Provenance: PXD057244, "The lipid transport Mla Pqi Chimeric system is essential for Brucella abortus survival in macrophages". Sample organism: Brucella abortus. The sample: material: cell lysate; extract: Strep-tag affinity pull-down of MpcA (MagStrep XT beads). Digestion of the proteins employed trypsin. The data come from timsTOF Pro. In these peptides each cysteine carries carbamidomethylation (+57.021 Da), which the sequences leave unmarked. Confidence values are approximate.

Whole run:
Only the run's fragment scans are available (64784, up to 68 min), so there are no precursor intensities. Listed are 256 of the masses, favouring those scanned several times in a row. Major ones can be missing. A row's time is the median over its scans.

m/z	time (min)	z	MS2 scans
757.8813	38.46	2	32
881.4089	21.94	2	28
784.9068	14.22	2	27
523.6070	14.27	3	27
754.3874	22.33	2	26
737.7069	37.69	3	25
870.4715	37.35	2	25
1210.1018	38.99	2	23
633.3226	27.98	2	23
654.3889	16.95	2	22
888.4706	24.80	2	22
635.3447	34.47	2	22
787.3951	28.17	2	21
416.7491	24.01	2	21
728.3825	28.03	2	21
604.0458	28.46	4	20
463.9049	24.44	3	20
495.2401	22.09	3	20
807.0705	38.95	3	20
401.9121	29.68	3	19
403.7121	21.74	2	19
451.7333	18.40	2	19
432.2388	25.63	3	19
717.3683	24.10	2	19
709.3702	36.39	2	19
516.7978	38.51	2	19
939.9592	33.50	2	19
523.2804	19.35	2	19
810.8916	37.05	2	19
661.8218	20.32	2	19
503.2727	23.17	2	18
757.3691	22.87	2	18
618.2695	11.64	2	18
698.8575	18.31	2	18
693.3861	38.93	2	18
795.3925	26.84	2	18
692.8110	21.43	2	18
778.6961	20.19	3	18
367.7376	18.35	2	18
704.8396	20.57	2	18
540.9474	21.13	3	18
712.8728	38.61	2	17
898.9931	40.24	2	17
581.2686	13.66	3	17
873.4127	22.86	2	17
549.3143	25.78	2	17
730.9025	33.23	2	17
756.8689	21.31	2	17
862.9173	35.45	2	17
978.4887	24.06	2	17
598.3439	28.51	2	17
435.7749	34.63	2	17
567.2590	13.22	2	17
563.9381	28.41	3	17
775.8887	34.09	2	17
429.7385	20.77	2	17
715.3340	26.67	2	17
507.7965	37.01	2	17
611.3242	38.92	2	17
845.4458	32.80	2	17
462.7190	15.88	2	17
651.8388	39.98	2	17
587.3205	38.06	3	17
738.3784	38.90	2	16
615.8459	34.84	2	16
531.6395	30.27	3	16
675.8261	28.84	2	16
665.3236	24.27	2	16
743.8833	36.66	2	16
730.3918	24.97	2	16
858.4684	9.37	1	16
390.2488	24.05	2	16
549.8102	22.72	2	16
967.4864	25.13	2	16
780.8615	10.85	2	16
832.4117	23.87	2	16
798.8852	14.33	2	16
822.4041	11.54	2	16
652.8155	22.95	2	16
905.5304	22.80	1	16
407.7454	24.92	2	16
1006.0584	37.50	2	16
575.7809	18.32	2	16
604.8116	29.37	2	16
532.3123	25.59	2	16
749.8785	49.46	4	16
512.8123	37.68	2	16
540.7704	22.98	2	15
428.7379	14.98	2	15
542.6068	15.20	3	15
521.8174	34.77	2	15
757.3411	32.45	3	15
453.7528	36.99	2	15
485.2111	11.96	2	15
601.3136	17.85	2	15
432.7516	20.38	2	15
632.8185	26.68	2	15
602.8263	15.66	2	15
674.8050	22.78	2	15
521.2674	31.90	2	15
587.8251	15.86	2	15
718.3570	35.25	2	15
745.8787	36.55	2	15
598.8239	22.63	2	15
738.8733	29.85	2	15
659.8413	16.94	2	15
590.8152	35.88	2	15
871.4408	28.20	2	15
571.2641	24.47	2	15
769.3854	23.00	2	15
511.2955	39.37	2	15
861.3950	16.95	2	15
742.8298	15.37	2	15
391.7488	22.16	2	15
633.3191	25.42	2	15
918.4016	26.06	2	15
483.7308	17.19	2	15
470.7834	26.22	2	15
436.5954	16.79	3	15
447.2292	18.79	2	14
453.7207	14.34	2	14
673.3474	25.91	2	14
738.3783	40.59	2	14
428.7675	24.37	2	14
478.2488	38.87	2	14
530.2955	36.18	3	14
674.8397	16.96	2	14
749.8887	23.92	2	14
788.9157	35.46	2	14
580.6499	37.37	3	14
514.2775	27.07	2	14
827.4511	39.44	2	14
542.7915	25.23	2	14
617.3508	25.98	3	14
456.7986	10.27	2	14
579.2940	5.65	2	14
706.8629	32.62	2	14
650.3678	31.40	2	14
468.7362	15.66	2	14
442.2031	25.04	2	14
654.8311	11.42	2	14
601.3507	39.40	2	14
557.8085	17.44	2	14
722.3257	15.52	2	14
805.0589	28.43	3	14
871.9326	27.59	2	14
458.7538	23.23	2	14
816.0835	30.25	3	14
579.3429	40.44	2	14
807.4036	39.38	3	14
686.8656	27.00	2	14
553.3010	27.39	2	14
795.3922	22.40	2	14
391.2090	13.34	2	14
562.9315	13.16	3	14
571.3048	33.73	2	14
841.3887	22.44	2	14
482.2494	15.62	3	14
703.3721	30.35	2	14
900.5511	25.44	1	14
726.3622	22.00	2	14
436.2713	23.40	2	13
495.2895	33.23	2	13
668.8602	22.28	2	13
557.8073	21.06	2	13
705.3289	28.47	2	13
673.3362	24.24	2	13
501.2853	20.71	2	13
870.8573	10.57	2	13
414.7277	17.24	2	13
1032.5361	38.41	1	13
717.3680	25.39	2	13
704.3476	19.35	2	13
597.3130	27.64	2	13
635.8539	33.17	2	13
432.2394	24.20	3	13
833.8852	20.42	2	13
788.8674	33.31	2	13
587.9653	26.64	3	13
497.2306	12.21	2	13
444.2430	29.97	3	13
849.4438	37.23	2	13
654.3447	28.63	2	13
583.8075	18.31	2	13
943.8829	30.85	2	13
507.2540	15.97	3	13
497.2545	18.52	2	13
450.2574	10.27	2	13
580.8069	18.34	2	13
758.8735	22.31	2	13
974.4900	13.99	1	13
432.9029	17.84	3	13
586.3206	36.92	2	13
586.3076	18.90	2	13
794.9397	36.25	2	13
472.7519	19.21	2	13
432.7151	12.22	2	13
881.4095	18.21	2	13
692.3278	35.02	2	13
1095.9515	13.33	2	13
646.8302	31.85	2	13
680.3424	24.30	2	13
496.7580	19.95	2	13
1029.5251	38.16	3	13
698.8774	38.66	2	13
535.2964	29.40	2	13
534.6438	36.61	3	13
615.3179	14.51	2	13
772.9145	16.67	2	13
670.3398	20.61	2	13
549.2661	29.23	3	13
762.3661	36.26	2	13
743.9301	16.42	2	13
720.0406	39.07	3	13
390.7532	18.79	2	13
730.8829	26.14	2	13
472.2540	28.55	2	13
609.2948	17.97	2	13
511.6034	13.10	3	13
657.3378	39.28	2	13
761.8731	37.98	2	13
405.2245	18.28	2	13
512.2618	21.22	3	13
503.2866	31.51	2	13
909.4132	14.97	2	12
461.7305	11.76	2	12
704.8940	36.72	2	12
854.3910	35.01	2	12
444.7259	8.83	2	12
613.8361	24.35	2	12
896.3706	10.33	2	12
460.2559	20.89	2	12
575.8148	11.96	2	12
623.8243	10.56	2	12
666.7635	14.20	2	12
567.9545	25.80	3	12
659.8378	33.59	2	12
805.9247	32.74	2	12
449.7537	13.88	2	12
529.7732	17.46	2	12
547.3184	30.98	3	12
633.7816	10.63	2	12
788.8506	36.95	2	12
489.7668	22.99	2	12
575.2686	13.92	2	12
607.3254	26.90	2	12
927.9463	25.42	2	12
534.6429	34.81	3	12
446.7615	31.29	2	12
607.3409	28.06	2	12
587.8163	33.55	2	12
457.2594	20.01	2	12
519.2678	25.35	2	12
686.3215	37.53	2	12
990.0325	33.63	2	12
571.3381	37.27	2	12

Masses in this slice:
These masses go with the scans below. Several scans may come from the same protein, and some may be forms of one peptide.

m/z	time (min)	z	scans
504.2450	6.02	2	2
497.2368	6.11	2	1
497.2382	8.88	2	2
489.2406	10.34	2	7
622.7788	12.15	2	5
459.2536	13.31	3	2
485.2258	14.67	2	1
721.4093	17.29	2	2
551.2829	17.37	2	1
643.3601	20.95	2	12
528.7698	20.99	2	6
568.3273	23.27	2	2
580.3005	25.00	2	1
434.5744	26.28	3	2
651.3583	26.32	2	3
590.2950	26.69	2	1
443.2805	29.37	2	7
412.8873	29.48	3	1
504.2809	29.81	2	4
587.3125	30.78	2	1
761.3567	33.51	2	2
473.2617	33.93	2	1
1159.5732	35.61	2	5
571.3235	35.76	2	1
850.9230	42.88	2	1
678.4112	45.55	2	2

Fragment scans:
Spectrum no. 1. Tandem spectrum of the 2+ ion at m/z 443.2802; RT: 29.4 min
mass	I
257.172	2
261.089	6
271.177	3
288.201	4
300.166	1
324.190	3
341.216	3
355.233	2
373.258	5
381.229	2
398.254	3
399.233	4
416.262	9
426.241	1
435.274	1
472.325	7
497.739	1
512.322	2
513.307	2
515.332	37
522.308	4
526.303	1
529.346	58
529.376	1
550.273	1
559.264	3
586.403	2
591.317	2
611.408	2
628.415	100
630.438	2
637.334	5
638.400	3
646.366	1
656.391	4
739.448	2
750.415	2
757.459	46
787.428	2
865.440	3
Putative IDs:
1) SGIVGVVVR, high
From: Hypothetical transcriptional regulator (BruAb2_0250, Q579J8)
Interpreted peaks:
- int. VGVV, 355.23
- y3+, 373.26
- y4+, 472.33
- y5-NH3+, 512.32
- b6+, 513.31
- y5+, 529.35
- y6+, 628.42

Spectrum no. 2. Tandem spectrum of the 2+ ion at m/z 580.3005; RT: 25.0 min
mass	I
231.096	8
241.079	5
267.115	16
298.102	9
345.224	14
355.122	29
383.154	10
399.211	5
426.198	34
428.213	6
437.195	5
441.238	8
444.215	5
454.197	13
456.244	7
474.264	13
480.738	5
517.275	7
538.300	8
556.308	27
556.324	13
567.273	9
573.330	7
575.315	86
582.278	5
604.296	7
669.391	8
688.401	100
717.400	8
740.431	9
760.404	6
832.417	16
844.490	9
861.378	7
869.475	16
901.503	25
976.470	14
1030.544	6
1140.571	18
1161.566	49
Putative IDs:
1) EEGGVLTEAVR, high
From: Chaperone protein ClpB (clpB, Q57B27)
Interpreted peaks:
- a2+, 231.10
- b2-H2O+, 241.08
- b3-H2O+, 298.10
- y3+, 345.22
- b4-H2O+, 355.12
- b5-H2O+, 454.20
- y4+, 474.26
- b6-H2O+, 567.27
- y5+, 575.32
- y6+, 688.40
- y8+, 844.49
- y9+, 901.50
- y10+, 1030.54

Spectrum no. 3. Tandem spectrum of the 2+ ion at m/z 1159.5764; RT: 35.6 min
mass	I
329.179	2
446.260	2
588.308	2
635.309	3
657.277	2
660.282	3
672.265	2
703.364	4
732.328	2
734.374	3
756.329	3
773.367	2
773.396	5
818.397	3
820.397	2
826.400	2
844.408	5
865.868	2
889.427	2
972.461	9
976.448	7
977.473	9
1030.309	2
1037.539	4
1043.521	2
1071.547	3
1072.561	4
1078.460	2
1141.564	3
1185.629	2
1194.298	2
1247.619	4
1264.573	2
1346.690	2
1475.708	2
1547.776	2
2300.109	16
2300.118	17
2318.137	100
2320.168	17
Putative IDs: no confident match
Part of the spectrum fits: INTSEEVAQVGTISANGEAEIGK/2 at m/z 1159.08, with y4+ 446.26, y7+ 703.36, b7+ 773.37, b8+ 844.41, b9+ 972.46

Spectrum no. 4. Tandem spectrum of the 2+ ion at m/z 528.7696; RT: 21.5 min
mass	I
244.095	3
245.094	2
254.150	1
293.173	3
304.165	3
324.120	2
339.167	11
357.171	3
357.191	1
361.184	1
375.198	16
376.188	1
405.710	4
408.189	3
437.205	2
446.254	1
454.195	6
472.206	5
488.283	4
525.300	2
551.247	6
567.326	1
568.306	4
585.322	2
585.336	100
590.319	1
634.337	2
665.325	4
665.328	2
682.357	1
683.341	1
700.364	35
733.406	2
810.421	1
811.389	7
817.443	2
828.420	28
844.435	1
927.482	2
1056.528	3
Putative IDs:
1) EVQDPLAER, high
From: Chaperone protein ClpB (clpB, Q57B27)
Interpreted peaks:
- int. QD, 244.10
- y5++, 293.17
- y2+, 304.17
- b3-H2O+, 339.17
- b3+, 357.17
- y3-H2O+, 357.19
- y3+, 375.20
- y7-H2O++, 405.71
- b4-H2O+, 454.20
- b4+, 472.21
- y4+, 488.28
- b5-H2O+, 551.25
- y5-H2O+, 567.33
- y5-NH3+, 568.31
- y5+, 585.34
- b6-NH3+, 665.33
- y6-H2O+, 682.36
- y6-NH3+, 683.34
- y6+, 700.36
- y7-H2O+, 810.42
- y7-NH3+, 811.39
- y7+, 828.42
- y8+, 927.48
- parent+, 1056.53

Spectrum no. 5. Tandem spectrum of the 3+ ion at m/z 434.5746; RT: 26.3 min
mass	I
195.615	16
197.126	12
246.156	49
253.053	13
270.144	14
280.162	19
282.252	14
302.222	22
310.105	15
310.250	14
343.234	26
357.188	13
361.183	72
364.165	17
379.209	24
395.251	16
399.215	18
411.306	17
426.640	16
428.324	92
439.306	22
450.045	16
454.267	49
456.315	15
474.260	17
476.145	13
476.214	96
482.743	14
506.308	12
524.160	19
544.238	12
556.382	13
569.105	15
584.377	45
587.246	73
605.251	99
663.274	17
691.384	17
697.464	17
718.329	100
Putative IDs:
1) KITLQLEDDAR, high
From: Chaperone protein ClpB (clpB, Q57B27)
Interpreted peaks:
- y2+, 246.16
- b3+, 343.23
- y3+, 361.18
- a4+, 428.32
- b4+, 456.32
- y4+, 476.21
- a5+, 556.38
- b5+, 584.38
- y5-H2O+, 587.25
- y5+, 605.25
- b6+, 697.46
- y6+, 718.33

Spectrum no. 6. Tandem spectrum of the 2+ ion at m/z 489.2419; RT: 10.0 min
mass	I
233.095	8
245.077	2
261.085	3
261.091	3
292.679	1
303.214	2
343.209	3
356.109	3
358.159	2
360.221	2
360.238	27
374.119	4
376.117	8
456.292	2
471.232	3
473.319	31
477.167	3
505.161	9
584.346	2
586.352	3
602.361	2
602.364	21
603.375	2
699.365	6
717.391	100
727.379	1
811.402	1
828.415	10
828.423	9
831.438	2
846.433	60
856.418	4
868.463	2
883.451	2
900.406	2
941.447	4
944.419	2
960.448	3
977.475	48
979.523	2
Putative IDs:
1) MEDEIGKR, high
From: Chaperone protein ClpB (clpB, Q57B27)
Interpreted peaks:
- a2+, 233.10
- int. ED, 245.08
- b2+, 261.09
- y5-H2O++, 292.68
- y2+, 303.21
- y3-NH3+, 343.21
- int. EDE-H2O, 356.11
- int. DEI, 358.16
- y3+, 360.24
- int. EDE, 374.12
- b3+, 376.12
- y4-NH3+, 456.29
- y4+, 473.32
- a4+, 477.17
- b4+, 505.16
- y5+, 602.36
- y6+, 717.39
- y7-H2O+, 828.42
- y7+, 846.43
- parent+, 977.48

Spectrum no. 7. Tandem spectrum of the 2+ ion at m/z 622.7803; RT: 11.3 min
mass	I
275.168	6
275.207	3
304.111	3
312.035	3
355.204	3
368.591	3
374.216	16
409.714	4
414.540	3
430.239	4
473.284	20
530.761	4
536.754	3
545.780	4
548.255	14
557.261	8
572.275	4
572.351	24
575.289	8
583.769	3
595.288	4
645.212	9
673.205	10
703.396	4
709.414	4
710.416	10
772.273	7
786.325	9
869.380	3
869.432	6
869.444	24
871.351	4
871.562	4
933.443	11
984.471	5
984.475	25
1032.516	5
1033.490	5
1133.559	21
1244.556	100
Putative IDs: no reliable match

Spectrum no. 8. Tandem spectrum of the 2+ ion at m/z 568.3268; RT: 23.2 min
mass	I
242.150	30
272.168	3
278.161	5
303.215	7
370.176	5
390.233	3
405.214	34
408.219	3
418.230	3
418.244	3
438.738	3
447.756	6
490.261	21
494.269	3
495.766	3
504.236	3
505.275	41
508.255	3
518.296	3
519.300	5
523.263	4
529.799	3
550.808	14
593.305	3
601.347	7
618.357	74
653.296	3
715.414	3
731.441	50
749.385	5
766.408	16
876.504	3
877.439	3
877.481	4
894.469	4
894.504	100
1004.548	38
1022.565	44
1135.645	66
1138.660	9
Putative IDs:
1) LQYLLSDRK, high
From: Chaperone protein ClpB (clpB, Q57B27)
Interpreted peaks:
- b2+, 242.15
- y2+, 303.22
- b3+, 405.21
- y3+, 418.24
- y7++, 447.76
- y4+, 505.28
- b4+, 518.30
- y5+, 618.36
- y6+, 731.44
- y7-H2O+, 876.50
- y7-NH3+, 877.48
- y7+, 894.50
- y8-H2O+, 1004.55
- y8+, 1022.57
- parent+, 1135.65

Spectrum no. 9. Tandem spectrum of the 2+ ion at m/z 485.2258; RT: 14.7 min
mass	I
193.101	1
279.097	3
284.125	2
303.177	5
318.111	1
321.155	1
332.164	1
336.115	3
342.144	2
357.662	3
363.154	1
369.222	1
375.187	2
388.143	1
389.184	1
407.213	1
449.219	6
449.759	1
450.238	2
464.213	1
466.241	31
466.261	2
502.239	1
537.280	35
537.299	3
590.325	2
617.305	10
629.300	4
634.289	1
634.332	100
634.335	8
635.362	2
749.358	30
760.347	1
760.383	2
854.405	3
Putative IDs:
1) GYDPAYGAR, high
From: Chaperone protein ClpB (clpB, Q57B27)
Interpreted peaks:
- a2+, 193.10
- int. YD, 279.10
- int. DPA, 284.13
- y3+, 303.18
- b3-H2O+, 318.11
- b3+, 336.12
- y7++, 375.19
- int. PAYG, 389.18
- y4-NH3+, 449.22
- y4+, 466.24
- y5+, 537.28
- y6-NH3+, 617.31
- y6+, 634.33
- y7+, 749.36

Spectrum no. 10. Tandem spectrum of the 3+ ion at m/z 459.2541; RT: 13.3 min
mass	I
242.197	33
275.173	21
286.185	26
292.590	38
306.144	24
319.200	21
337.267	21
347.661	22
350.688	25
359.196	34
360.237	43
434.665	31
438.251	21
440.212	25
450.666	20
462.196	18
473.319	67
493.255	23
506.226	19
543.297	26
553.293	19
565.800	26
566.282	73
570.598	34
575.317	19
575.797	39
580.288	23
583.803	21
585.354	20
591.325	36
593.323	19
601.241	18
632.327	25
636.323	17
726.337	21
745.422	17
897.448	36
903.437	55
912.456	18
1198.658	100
Compared with scan 6, this peptide measures about 398.27 Da heavier. Recurring here: scan 6's y3+ and y4+. Moved by the same mass: that scan's b4+ to 903.44 (b7+ here).
Putative IDs:
1) LLRM[+15.9949]EDEIGKR, medium
From: Chaperone protein ClpB (clpB, Q57B27), if the peptide is right
Interpreted peaks:
- y2-NH3+, 286.19
- y6-NH3++, 350.69
- y6++, 359.20
- y3+, 360.24
- y4+, 473.32
- y9-H2O++, 566.28
- b7+, 903.44
- y10-CH4SO+, 1198.66

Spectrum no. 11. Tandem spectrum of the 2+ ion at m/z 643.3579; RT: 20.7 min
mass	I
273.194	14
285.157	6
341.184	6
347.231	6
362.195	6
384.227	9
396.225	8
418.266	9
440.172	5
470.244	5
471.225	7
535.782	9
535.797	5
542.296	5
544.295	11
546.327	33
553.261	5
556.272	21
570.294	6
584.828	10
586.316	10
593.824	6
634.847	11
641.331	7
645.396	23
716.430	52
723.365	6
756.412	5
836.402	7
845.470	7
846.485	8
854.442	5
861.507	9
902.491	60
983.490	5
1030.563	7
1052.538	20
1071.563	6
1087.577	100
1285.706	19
Putative IDs:
1) VVGQGEAVQAISK, high
From: Chaperone protein ClpB (clpB, Q57B27)
Interpreted peaks:
- int. VGQ, 285.16
- y3+, 347.23
- b4+, 384.23
- y4+, 418.27
- y11-NH3++, 535.78
- a6+, 542.30
- y11++, 544.30
- y5+, 546.33
- b6-NH3+, 553.26
- b6+, 570.29
- y12-H2O++, 584.83
- y12++, 593.82
- parent-NH3++, 634.85
- b7+, 641.33
- y6+, 645.40
- y7+, 716.43
- b8-NH3+, 723.37
- y8+, 845.47
- y9+, 902.49
- y10+, 1030.56
- y11+, 1087.58

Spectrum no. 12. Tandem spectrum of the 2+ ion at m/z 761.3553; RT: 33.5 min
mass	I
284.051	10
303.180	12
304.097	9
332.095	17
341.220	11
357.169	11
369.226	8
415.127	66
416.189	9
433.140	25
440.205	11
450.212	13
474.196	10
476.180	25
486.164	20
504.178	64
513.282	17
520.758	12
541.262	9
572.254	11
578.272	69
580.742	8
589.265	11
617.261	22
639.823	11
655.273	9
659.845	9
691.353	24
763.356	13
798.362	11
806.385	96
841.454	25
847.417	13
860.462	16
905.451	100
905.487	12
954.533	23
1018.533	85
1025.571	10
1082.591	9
Putative IDs:
1) EDMGAIVDIQM[+15.9949]QR, high
From: Chaperone protein ClpB (clpB, Q57B27)
Interpreted peaks:
- y2+, 303.18
- int. DMG, 304.10
- int. GAIV, 341.22
- b4-H2O+, 415.13
- b4+, 433.14
- y3+, 450.21
- a5+, 476.18
- b5-H2O+, 486.16
- b5+, 504.18
- y4+, 578.27
- a6+, 589.27
- b6+, 617.26
- y5+, 691.35
- y6+, 806.39
- y7-CH4SO+, 841.45
- y7+, 905.45
- y8-CH4SO+, 954.53
- y8+, 1018.53
- y9-CH4SO+, 1025.57
- y10-CH4SO+, 1082.59

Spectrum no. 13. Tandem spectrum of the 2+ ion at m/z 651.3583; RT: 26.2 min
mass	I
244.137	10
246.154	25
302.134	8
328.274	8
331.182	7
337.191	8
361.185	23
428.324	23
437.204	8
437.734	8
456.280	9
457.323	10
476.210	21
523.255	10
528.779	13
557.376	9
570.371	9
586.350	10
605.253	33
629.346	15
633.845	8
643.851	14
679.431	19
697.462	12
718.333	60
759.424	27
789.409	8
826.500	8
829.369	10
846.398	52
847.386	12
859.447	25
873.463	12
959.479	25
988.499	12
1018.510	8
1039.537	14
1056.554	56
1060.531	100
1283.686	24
The same neutral mass as scan 5, in a different charge state and at about the same time. The peaks in common include scan 5's b6+, y2+, y3+, y4+, y5+ and y6+.
Putative IDs:
1) KITLQLEDDAR, high
From: Chaperone protein ClpB (clpB, Q57B27)
Interpreted peaks:
- y2+, 246.15
- y3+, 361.19
- int. ITLQ, 456.28
- y4+, 476.21
- b9++, 528.78
- y5+, 605.25
- b6+, 697.46
- y6+, 718.33
- b7+, 826.50
- y7-NH3+, 829.37
- y7+, 846.40
- y8+, 959.48
- b9-NH3+, 1039.54
- b9+, 1056.55
- y9+, 1060.53

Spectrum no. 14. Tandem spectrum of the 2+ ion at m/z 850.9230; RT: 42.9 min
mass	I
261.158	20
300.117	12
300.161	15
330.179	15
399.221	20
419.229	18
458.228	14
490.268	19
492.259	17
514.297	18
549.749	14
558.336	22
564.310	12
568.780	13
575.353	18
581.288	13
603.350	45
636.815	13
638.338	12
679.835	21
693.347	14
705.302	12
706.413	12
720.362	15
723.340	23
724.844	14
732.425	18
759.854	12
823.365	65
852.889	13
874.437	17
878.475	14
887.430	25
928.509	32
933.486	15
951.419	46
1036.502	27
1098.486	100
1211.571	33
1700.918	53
Putative IDs:
1) ALASFLFQDDTAM[+15.9949]VR, high
From: Chaperone protein ClpB (clpB, Q57B27)
Interpreted peaks:
- int. FL, 261.16
- int. LASF, 419.23
- b5+, 490.27
- y4+, 492.26
- y9++, 549.75
- a6+, 575.35
- b6+, 603.35
- y12++, 723.34
- y7+, 823.37
- b8+, 878.48
- y8+, 951.42
- y9+, 1098.49
- y10+, 1211.57

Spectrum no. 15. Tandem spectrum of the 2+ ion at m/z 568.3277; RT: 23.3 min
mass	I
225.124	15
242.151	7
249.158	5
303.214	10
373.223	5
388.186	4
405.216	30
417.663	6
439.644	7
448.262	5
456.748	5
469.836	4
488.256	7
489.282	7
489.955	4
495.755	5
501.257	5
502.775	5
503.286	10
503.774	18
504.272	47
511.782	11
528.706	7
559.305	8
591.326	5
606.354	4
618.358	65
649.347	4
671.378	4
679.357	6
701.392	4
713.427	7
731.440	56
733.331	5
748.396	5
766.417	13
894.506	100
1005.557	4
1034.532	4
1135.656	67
Same precursor as scan 8 and at about the same time. The peaks in common include that scan's b2+, b3+, y2+, y5+, y6+ and y7+.
Putative IDs:
1) LQYLLSDRK, high
From: Chaperone protein ClpB (clpB, Q57B27)
Interpreted peaks:
- b2-NH3+, 225.12
- b2+, 242.15
- y2+, 303.21
- b3-NH3+, 388.19
- b3+, 405.22
- y8-H2O++, 502.78
- y8++, 511.78
- y5+, 618.36
- b6-NH3+, 701.39
- y6-H2O+, 713.43
- y6+, 731.44
- y7+, 894.51
- parent+, 1135.66

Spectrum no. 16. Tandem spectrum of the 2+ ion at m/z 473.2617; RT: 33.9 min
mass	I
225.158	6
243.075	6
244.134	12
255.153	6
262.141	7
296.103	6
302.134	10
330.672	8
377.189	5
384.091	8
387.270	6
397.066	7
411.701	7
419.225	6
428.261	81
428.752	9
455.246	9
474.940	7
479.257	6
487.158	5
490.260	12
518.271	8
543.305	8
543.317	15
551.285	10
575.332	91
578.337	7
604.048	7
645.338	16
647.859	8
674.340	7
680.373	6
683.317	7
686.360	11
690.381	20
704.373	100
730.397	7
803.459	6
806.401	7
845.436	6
Putative IDs: not identified

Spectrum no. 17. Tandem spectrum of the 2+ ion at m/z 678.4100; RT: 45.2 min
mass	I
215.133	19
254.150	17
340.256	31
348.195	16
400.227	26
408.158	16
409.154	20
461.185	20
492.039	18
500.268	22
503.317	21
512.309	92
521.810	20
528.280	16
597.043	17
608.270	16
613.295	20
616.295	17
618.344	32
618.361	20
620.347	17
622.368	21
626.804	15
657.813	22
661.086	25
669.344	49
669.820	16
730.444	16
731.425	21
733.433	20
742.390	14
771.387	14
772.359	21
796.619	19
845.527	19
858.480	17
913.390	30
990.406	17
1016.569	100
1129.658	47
Putative IDs:
1) ILLGDILDGSLVK, high
From: Chaperone protein ClpB (clpB, Q57B27)
Interpreted peaks:
- b3+, 340.26
- y10-NH3++, 500.27
- y5+, 503.32
- b5+, 512.31
- y6+, 618.34
- y7+, 731.43
- y10+, 1016.57
- y11+, 1129.66

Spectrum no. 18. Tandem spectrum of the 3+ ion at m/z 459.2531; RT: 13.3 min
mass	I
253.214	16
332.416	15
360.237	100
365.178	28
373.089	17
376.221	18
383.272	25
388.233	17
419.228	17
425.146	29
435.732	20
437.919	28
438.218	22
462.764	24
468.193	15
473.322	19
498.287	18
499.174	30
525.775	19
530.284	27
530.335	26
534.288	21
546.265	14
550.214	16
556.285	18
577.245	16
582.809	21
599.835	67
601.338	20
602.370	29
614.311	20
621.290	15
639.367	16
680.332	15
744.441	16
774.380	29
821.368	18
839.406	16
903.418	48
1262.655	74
Compared with scan 6, this peptide measures about 398.27 Da heavier. Recurring here: that scan's y3+, y4+ and y5+. Shifted by that mass: scan 6's b3+ to 774.38 (b6+ here), b4+ to 903.42 (b7+ here).
Putative IDs:
1) LLRM[+15.9949]EDEIGKR, high
From: Chaperone protein ClpB (clpB, Q57B27)
Interpreted peaks:
- y3+, 360.24
- b3+, 383.27
- parent-CH4SO+++, 437.92
- y4+, 473.32
- y5+, 602.37
- b6+, 774.38
- b7+, 903.42
- y10+, 1262.66

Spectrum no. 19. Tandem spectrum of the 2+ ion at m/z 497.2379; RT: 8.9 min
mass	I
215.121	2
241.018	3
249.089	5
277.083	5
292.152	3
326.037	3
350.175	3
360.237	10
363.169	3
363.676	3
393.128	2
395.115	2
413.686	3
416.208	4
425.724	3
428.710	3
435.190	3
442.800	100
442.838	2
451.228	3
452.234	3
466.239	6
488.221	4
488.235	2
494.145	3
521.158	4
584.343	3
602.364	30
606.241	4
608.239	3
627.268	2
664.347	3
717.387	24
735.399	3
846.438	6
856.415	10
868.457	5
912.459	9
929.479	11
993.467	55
Against scan 6, this peptide measures about 15.99 Da heavier. Shared peaks include scan 6's y3+, y5+, y6+ and y7+. Moved by the same mass: scan 6's b2+ to 277.08, b4+ to 521.16.
Putative IDs:
1) M[+15.9949]EDEIGKR, high
From: Chaperone protein ClpB (clpB, Q57B27)
Interpreted peaks:
- a2+, 249.09
- b2+, 277.08
- y3+, 360.24
- parent-H2O++, 488.24
- b4+, 521.16
- y5-H2O+, 584.34
- y5+, 602.36
- b6-CH4SO+, 627.27
- y6+, 717.39
- y7+, 846.44
- parent+, 993.47

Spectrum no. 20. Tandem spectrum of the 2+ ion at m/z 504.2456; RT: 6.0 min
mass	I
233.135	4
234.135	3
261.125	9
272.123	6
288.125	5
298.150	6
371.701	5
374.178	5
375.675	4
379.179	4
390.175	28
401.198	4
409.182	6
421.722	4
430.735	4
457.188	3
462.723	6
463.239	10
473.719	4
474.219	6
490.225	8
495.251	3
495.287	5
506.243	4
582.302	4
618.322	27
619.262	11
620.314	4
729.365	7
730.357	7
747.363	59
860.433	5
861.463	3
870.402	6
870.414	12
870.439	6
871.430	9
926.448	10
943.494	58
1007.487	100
Putative IDs:
1) M[+15.9949]LEGEREK, fairly high
From: Chaperone protein ClpB (clpB, Q57B27)
Interpreted peaks:
- a2+, 233.14
- b2+, 261.13
- y6++, 374.18
- b3+, 390.18
- y7-H2O++, 421.72
- y7++, 430.74
- y5+, 618.32
- y6-H2O+, 729.37
- y6+, 747.36
- y7+, 860.43
- parent+, 1007.49

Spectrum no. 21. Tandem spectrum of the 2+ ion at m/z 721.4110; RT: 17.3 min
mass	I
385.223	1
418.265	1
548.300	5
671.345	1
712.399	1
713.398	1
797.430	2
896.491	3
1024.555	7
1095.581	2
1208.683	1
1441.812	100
Putative IDs:
1) RVVGQGEAVQAISK, fairly high
From: Chaperone protein ClpB (clpB, Q57B27)
Interpreted peaks:
- y4+, 418.27
- b11++, 548.30
- parent-H2O++, 712.40
- b8+, 797.43
- b9+, 896.49
- b10+, 1024.56
- b11+, 1095.58
- b12+, 1208.68
- parent+, 1441.81

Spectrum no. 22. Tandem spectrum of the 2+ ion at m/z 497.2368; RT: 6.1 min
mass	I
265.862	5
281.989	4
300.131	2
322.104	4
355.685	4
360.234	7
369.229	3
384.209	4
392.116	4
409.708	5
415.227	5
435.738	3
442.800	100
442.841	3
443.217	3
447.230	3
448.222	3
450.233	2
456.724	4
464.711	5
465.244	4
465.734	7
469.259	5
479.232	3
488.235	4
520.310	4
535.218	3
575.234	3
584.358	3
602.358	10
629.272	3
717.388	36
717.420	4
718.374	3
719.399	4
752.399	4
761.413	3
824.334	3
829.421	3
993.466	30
The same precursor as scan 19, but 3 min earlier. Recurring here: scan 19's y3+, y5+ and y6+.
Putative IDs:
1) M[+15.9949]EDEIGKR, fairly high
From: Chaperone protein ClpB (clpB, Q57B27)
Interpreted peaks:
- y3+, 360.23
- b3+, 392.12
- parent-H2O++, 488.24
- y5-H2O+, 584.36
- y5+, 602.36
- y6+, 717.39
- y7-NH3+, 829.42
- parent+, 993.47

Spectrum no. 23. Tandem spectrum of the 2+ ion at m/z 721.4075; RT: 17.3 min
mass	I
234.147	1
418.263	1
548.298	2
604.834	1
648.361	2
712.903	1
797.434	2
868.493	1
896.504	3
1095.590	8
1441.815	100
Same precursor as scan 21 and at about the same time. The peaks in common include that scan's b8+, b9+, b11+, b11++ and y4+.
Putative IDs:
1) RVVGQGEAVQAISK, fairly high
From: Chaperone protein ClpB (clpB, Q57B27)
Interpreted peaks:
- y2+, 234.15
- y4+, 418.26
- b11++, 548.30
- b12++, 604.83
- b13++, 648.36
- parent-NH3++, 712.90
- b8+, 797.43
- b9+, 896.50
- b11+, 1095.59
- parent+, 1441.82

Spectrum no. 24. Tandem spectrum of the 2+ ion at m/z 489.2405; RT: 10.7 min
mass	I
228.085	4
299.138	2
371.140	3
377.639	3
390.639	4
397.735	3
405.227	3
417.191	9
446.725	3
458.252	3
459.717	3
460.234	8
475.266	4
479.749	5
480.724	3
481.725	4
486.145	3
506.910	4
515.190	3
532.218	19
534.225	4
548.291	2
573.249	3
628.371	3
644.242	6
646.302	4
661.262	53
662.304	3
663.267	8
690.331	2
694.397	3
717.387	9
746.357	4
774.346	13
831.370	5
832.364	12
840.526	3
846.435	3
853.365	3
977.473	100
Putative IDs:
1) RMEDEIGK, high
From: Chaperone protein ClpB (clpB, Q57B27)
Interpreted peaks:
- b3+, 417.19
- parent-NH3++, 480.72
- b4-NH3+, 515.19
- b4+, 532.22
- b5-NH3+, 644.24
- b5+, 661.26
- y6+, 690.33
- b6+, 774.35
- b7+, 831.37
- parent+, 977.47

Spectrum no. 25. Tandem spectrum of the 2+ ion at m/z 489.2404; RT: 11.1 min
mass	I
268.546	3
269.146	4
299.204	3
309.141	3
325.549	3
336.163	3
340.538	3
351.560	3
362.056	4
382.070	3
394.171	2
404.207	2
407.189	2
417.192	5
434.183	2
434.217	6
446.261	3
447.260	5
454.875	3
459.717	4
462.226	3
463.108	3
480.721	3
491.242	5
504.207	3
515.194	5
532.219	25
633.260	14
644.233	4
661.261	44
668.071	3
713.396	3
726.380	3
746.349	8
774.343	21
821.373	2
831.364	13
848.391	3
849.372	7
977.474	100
Same precursor as scan 24 and at about the same time. Shared peaks include that scan's b3+, b4+, b5+, b6+ and b7+.
Putative IDs:
1) RMEDEIGK, high
From: Chaperone protein ClpB (clpB, Q57B27)
Interpreted peaks:
- b3+, 417.19
- y4+, 446.26
- b4-NH3+, 515.19
- b4+, 532.22
- b5-NH3+, 644.23
- b5+, 661.26
- a6+, 746.35
- b6+, 774.34
- y7+, 821.37
- b7+, 831.36
- parent+, 977.47

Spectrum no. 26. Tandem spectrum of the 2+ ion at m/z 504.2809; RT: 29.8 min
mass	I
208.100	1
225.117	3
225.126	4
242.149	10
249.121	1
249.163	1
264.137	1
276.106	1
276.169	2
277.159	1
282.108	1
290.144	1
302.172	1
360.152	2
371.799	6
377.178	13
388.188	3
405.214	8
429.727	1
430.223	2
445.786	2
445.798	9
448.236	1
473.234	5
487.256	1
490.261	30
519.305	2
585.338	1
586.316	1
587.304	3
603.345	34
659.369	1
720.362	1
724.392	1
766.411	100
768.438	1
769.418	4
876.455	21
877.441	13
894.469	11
Against scan 8, this peptide measures about 128.09 Da lighter. The peaks in common include that scan's b2+ and b3+. Shifted by that mass: scan 8's y3+ to 290.14 (y2+ here), y4+ to 377.18 (y3+ here), y5+ to 490.26 (y4+ here), y6+ to 603.35 (y5+ here), y7+ to 766.41 (y6+ here).
Putative IDs:
1) LQYLLSDR, high
From: Chaperone protein ClpB (clpB, Q57B27)
Interpreted peaks:
- b2-NH3+, 225.13
- b2+, 242.15
- y2+, 290.14
- y5++, 302.17
- y3-NH3+, 360.15
- y3+, 377.18
- b3-NH3+, 388.19
- b3+, 405.21
- y4-NH3+, 473.23
- y4+, 490.26
- y5-H2O+, 585.34
- y5-NH3+, 586.32
- y5+, 603.35
- y6+, 766.41
- y7-H2O+, 876.46
- y7-NH3+, 877.44
- y7+, 894.47

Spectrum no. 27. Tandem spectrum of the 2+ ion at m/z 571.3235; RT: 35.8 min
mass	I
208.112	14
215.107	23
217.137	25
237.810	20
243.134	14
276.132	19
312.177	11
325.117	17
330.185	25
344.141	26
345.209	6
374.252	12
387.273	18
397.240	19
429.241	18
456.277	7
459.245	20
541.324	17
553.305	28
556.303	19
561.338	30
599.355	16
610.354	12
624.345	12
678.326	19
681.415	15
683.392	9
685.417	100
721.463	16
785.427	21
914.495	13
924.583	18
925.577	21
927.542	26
Putative IDs:
1) VDEIILFHR, high
From: Chaperone protein ClpB (clpB, Q57B27)
Interpreted peaks:
- y2+, 312.18
- b3+, 344.14
- y3+, 459.25
- b6+, 683.39
- y5+, 685.42
- y7+, 927.54

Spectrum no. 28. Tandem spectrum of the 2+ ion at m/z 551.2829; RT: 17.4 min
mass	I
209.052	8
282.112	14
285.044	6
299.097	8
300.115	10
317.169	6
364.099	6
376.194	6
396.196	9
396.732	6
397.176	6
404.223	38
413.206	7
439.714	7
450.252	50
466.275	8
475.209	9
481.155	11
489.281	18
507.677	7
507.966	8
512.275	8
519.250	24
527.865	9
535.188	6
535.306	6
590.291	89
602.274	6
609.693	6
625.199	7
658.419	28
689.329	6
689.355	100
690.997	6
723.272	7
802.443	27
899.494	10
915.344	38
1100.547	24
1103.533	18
Putative IDs:
1) DSPLVADQTR, high
From: Hypothetical transcriptional regulator (BruAb2_0250, Q579J8)
Interpreted peaks:
- b3-H2O+, 282.11
- b3+, 300.12
- y3+, 404.22
- b4+, 413.21
- y8++, 450.25
- b5+, 512.28
- y4+, 519.25
- y5+, 590.29
- y6+, 689.36
- y7+, 802.44
- y8+, 899.49

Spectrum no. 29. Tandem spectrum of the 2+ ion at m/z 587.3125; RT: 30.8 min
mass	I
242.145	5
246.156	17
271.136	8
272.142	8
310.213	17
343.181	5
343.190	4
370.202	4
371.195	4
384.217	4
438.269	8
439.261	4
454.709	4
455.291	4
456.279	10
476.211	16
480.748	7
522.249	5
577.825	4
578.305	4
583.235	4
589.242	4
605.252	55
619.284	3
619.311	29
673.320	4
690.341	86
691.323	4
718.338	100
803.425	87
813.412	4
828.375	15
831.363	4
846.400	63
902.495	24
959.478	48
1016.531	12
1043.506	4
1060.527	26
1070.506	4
Against scan 5, this peptide measures about 128.09 Da lighter. The peaks in common include scan 5's y2+, y4+, y5+ and y6+. Moved by the same mass: scan 5's b5+ to 456.28 (b4+ here).
Putative IDs:
1) ITLQLEDDAR, high
From: Chaperone protein ClpB (clpB, Q57B27)
Interpreted peaks:
- y2+, 246.16
- b3-H2O+, 310.21
- int. QLE, 371.20
- b4-H2O+, 438.27
- b4-NH3+, 439.26
- b4+, 456.28
- y4+, 476.21
- y9-NH3++, 522.25
- parent-H2O++, 578.31
- y5+, 605.25
- y6+, 718.34
- y7+, 846.40
- y8+, 959.48
- y9-NH3+, 1043.51
- y9+, 1060.53
Likely co-fragmented peptide: GVNVLASDELR/2 at m/z 586.82, with y6+ 690.34, y7+ 803.43, y8+ 902.50, y9+ 1016.53

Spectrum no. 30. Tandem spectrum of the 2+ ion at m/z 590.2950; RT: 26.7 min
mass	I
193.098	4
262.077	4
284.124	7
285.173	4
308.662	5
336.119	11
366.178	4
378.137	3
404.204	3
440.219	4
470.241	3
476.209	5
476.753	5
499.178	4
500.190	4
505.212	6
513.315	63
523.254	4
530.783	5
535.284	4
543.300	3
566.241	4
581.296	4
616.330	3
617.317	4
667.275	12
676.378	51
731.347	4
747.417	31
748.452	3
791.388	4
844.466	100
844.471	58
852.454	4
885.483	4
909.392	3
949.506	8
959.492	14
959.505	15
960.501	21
Compared with scan 9, the neutral mass is about 210.14 Da heavier. Recurring here: scan 9's b3+. Moved by the same mass: scan 9's y3+ to 513.32 (y5+ here), y4+ to 676.38 (y6+ here), y5+ to 747.42 (y7+ here), y6+ to 844.47 (y8+ here), y7+ to 959.49 (y9+ here).
Putative IDs:
1) GYDPAYGARPL, high
From: Chaperone protein ClpB (clpB, Q57B27)
Interpreted peaks:
- a2+, 193.10
- int. DPA, 284.12
- b3+, 336.12
- y5+, 513.32
- parent-H2O++, 581.30
- b6+, 667.28
- y6+, 676.38
- y7+, 747.42
- y8+, 844.47
- y9+, 959.49

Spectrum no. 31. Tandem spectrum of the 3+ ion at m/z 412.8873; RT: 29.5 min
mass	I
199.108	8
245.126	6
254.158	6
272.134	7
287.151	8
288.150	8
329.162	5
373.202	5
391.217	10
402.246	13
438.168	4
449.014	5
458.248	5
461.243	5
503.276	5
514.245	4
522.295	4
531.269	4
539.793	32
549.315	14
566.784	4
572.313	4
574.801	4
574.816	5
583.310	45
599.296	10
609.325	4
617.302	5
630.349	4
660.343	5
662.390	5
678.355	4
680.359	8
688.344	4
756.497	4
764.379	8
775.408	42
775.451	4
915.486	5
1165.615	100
Putative IDs:
1) ASFRPEFLNR, high
From: Chaperone protein ClpB (clpB, Q57B27)
Interpreted peaks:
- y2-NH3+, 272.13
- y3+, 402.25
- y8++, 539.79
- y4+, 549.32
- y9-NH3++, 574.80
- y9++, 583.31
- y5-H2O+, 660.34
- y5+, 678.36
- b6+, 688.34
- y6+, 775.41
- y9+, 1165.62

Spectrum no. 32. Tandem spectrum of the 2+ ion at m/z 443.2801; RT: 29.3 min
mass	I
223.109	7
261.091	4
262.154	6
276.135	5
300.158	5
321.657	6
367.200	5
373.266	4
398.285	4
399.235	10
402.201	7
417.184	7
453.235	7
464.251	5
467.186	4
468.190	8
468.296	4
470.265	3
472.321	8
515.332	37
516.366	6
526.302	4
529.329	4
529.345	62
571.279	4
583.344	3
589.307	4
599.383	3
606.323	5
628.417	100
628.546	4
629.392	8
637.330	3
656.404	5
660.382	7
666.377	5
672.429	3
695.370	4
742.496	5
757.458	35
The same precursor as scan 1 and at about the same time. The peaks in common include scan 1's y4+, y5+ and y6+.
Putative IDs:
1) SGIVGVVVR, fairly high
From: Hypothetical transcriptional regulator (BruAb2_0250, Q579J8)
Interpreted peaks:
- y4+, 472.32
- y5+, 529.35
- y6+, 628.42

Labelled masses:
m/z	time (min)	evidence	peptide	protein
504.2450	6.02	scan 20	M[+15.9949]LEGEREK	clpB
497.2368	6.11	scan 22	M[+15.9949]EDEIGKR	clpB
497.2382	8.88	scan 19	M[+15.9949]EDEIGKR	clpB
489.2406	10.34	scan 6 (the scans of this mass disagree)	MEDEIGKR	clpB
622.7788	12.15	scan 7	unknown	-
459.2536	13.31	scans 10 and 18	LLRM[+15.9949]EDEIGKR	clpB
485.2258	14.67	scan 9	GYDPAYGAR	clpB
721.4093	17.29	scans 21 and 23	RVVGQGEAVQAISK	clpB
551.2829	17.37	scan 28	DSPLVADQTR	Hypothetical transcriptional regulator (Q579J8)
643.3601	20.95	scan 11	VVGQGEAVQAISK	clpB
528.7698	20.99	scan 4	EVQDPLAER	clpB
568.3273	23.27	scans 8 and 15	LQYLLSDRK	clpB
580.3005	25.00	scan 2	EEGGVLTEAVR	clpB
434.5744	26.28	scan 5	KITLQLEDDAR	clpB
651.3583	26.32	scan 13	KITLQLEDDAR	clpB
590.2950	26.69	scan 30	GYDPAYGARPL	clpB
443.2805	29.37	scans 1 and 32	SGIVGVVVR	Hypothetical transcriptional regulator (Q579J8)
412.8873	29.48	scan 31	ASFRPEFLNR	clpB
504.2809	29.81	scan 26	LQYLLSDR	clpB
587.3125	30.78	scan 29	ITLQLEDDAR	clpB
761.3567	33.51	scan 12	EDMGAIVDIQM[+15.9949]QR	clpB
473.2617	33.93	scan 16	unknown	-
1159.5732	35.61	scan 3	unknown	-
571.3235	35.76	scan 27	VDEIILFHR	clpB
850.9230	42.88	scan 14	ALASFLFQDDTAM[+15.9949]VR	clpB
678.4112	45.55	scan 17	ILLGDILDGSLVK	clpB

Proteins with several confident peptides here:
- Scans 1, 28 and 32: 2 peptides of Hypothetical transcriptional regulator (BruAb2_0250, Q579J8). These scans cover residues 27-36 and 62-70 of its 339 residues.
- Scans 2, 4, 5, 6, 8, 9, 11, 12, 13, 14, 15, 17, 18, 19, 20, 21, 22, 23, 24, 25, 26, 27, 29, 30 and 31: 19 peptides of Chaperone protein ClpB (clpB, Q57B27). These scans cover residues 551-582, 617-631, 657-667, 747-765, 769-800, 807-817 and 824-845 of its 874 residues. Scan 10 may belong here too.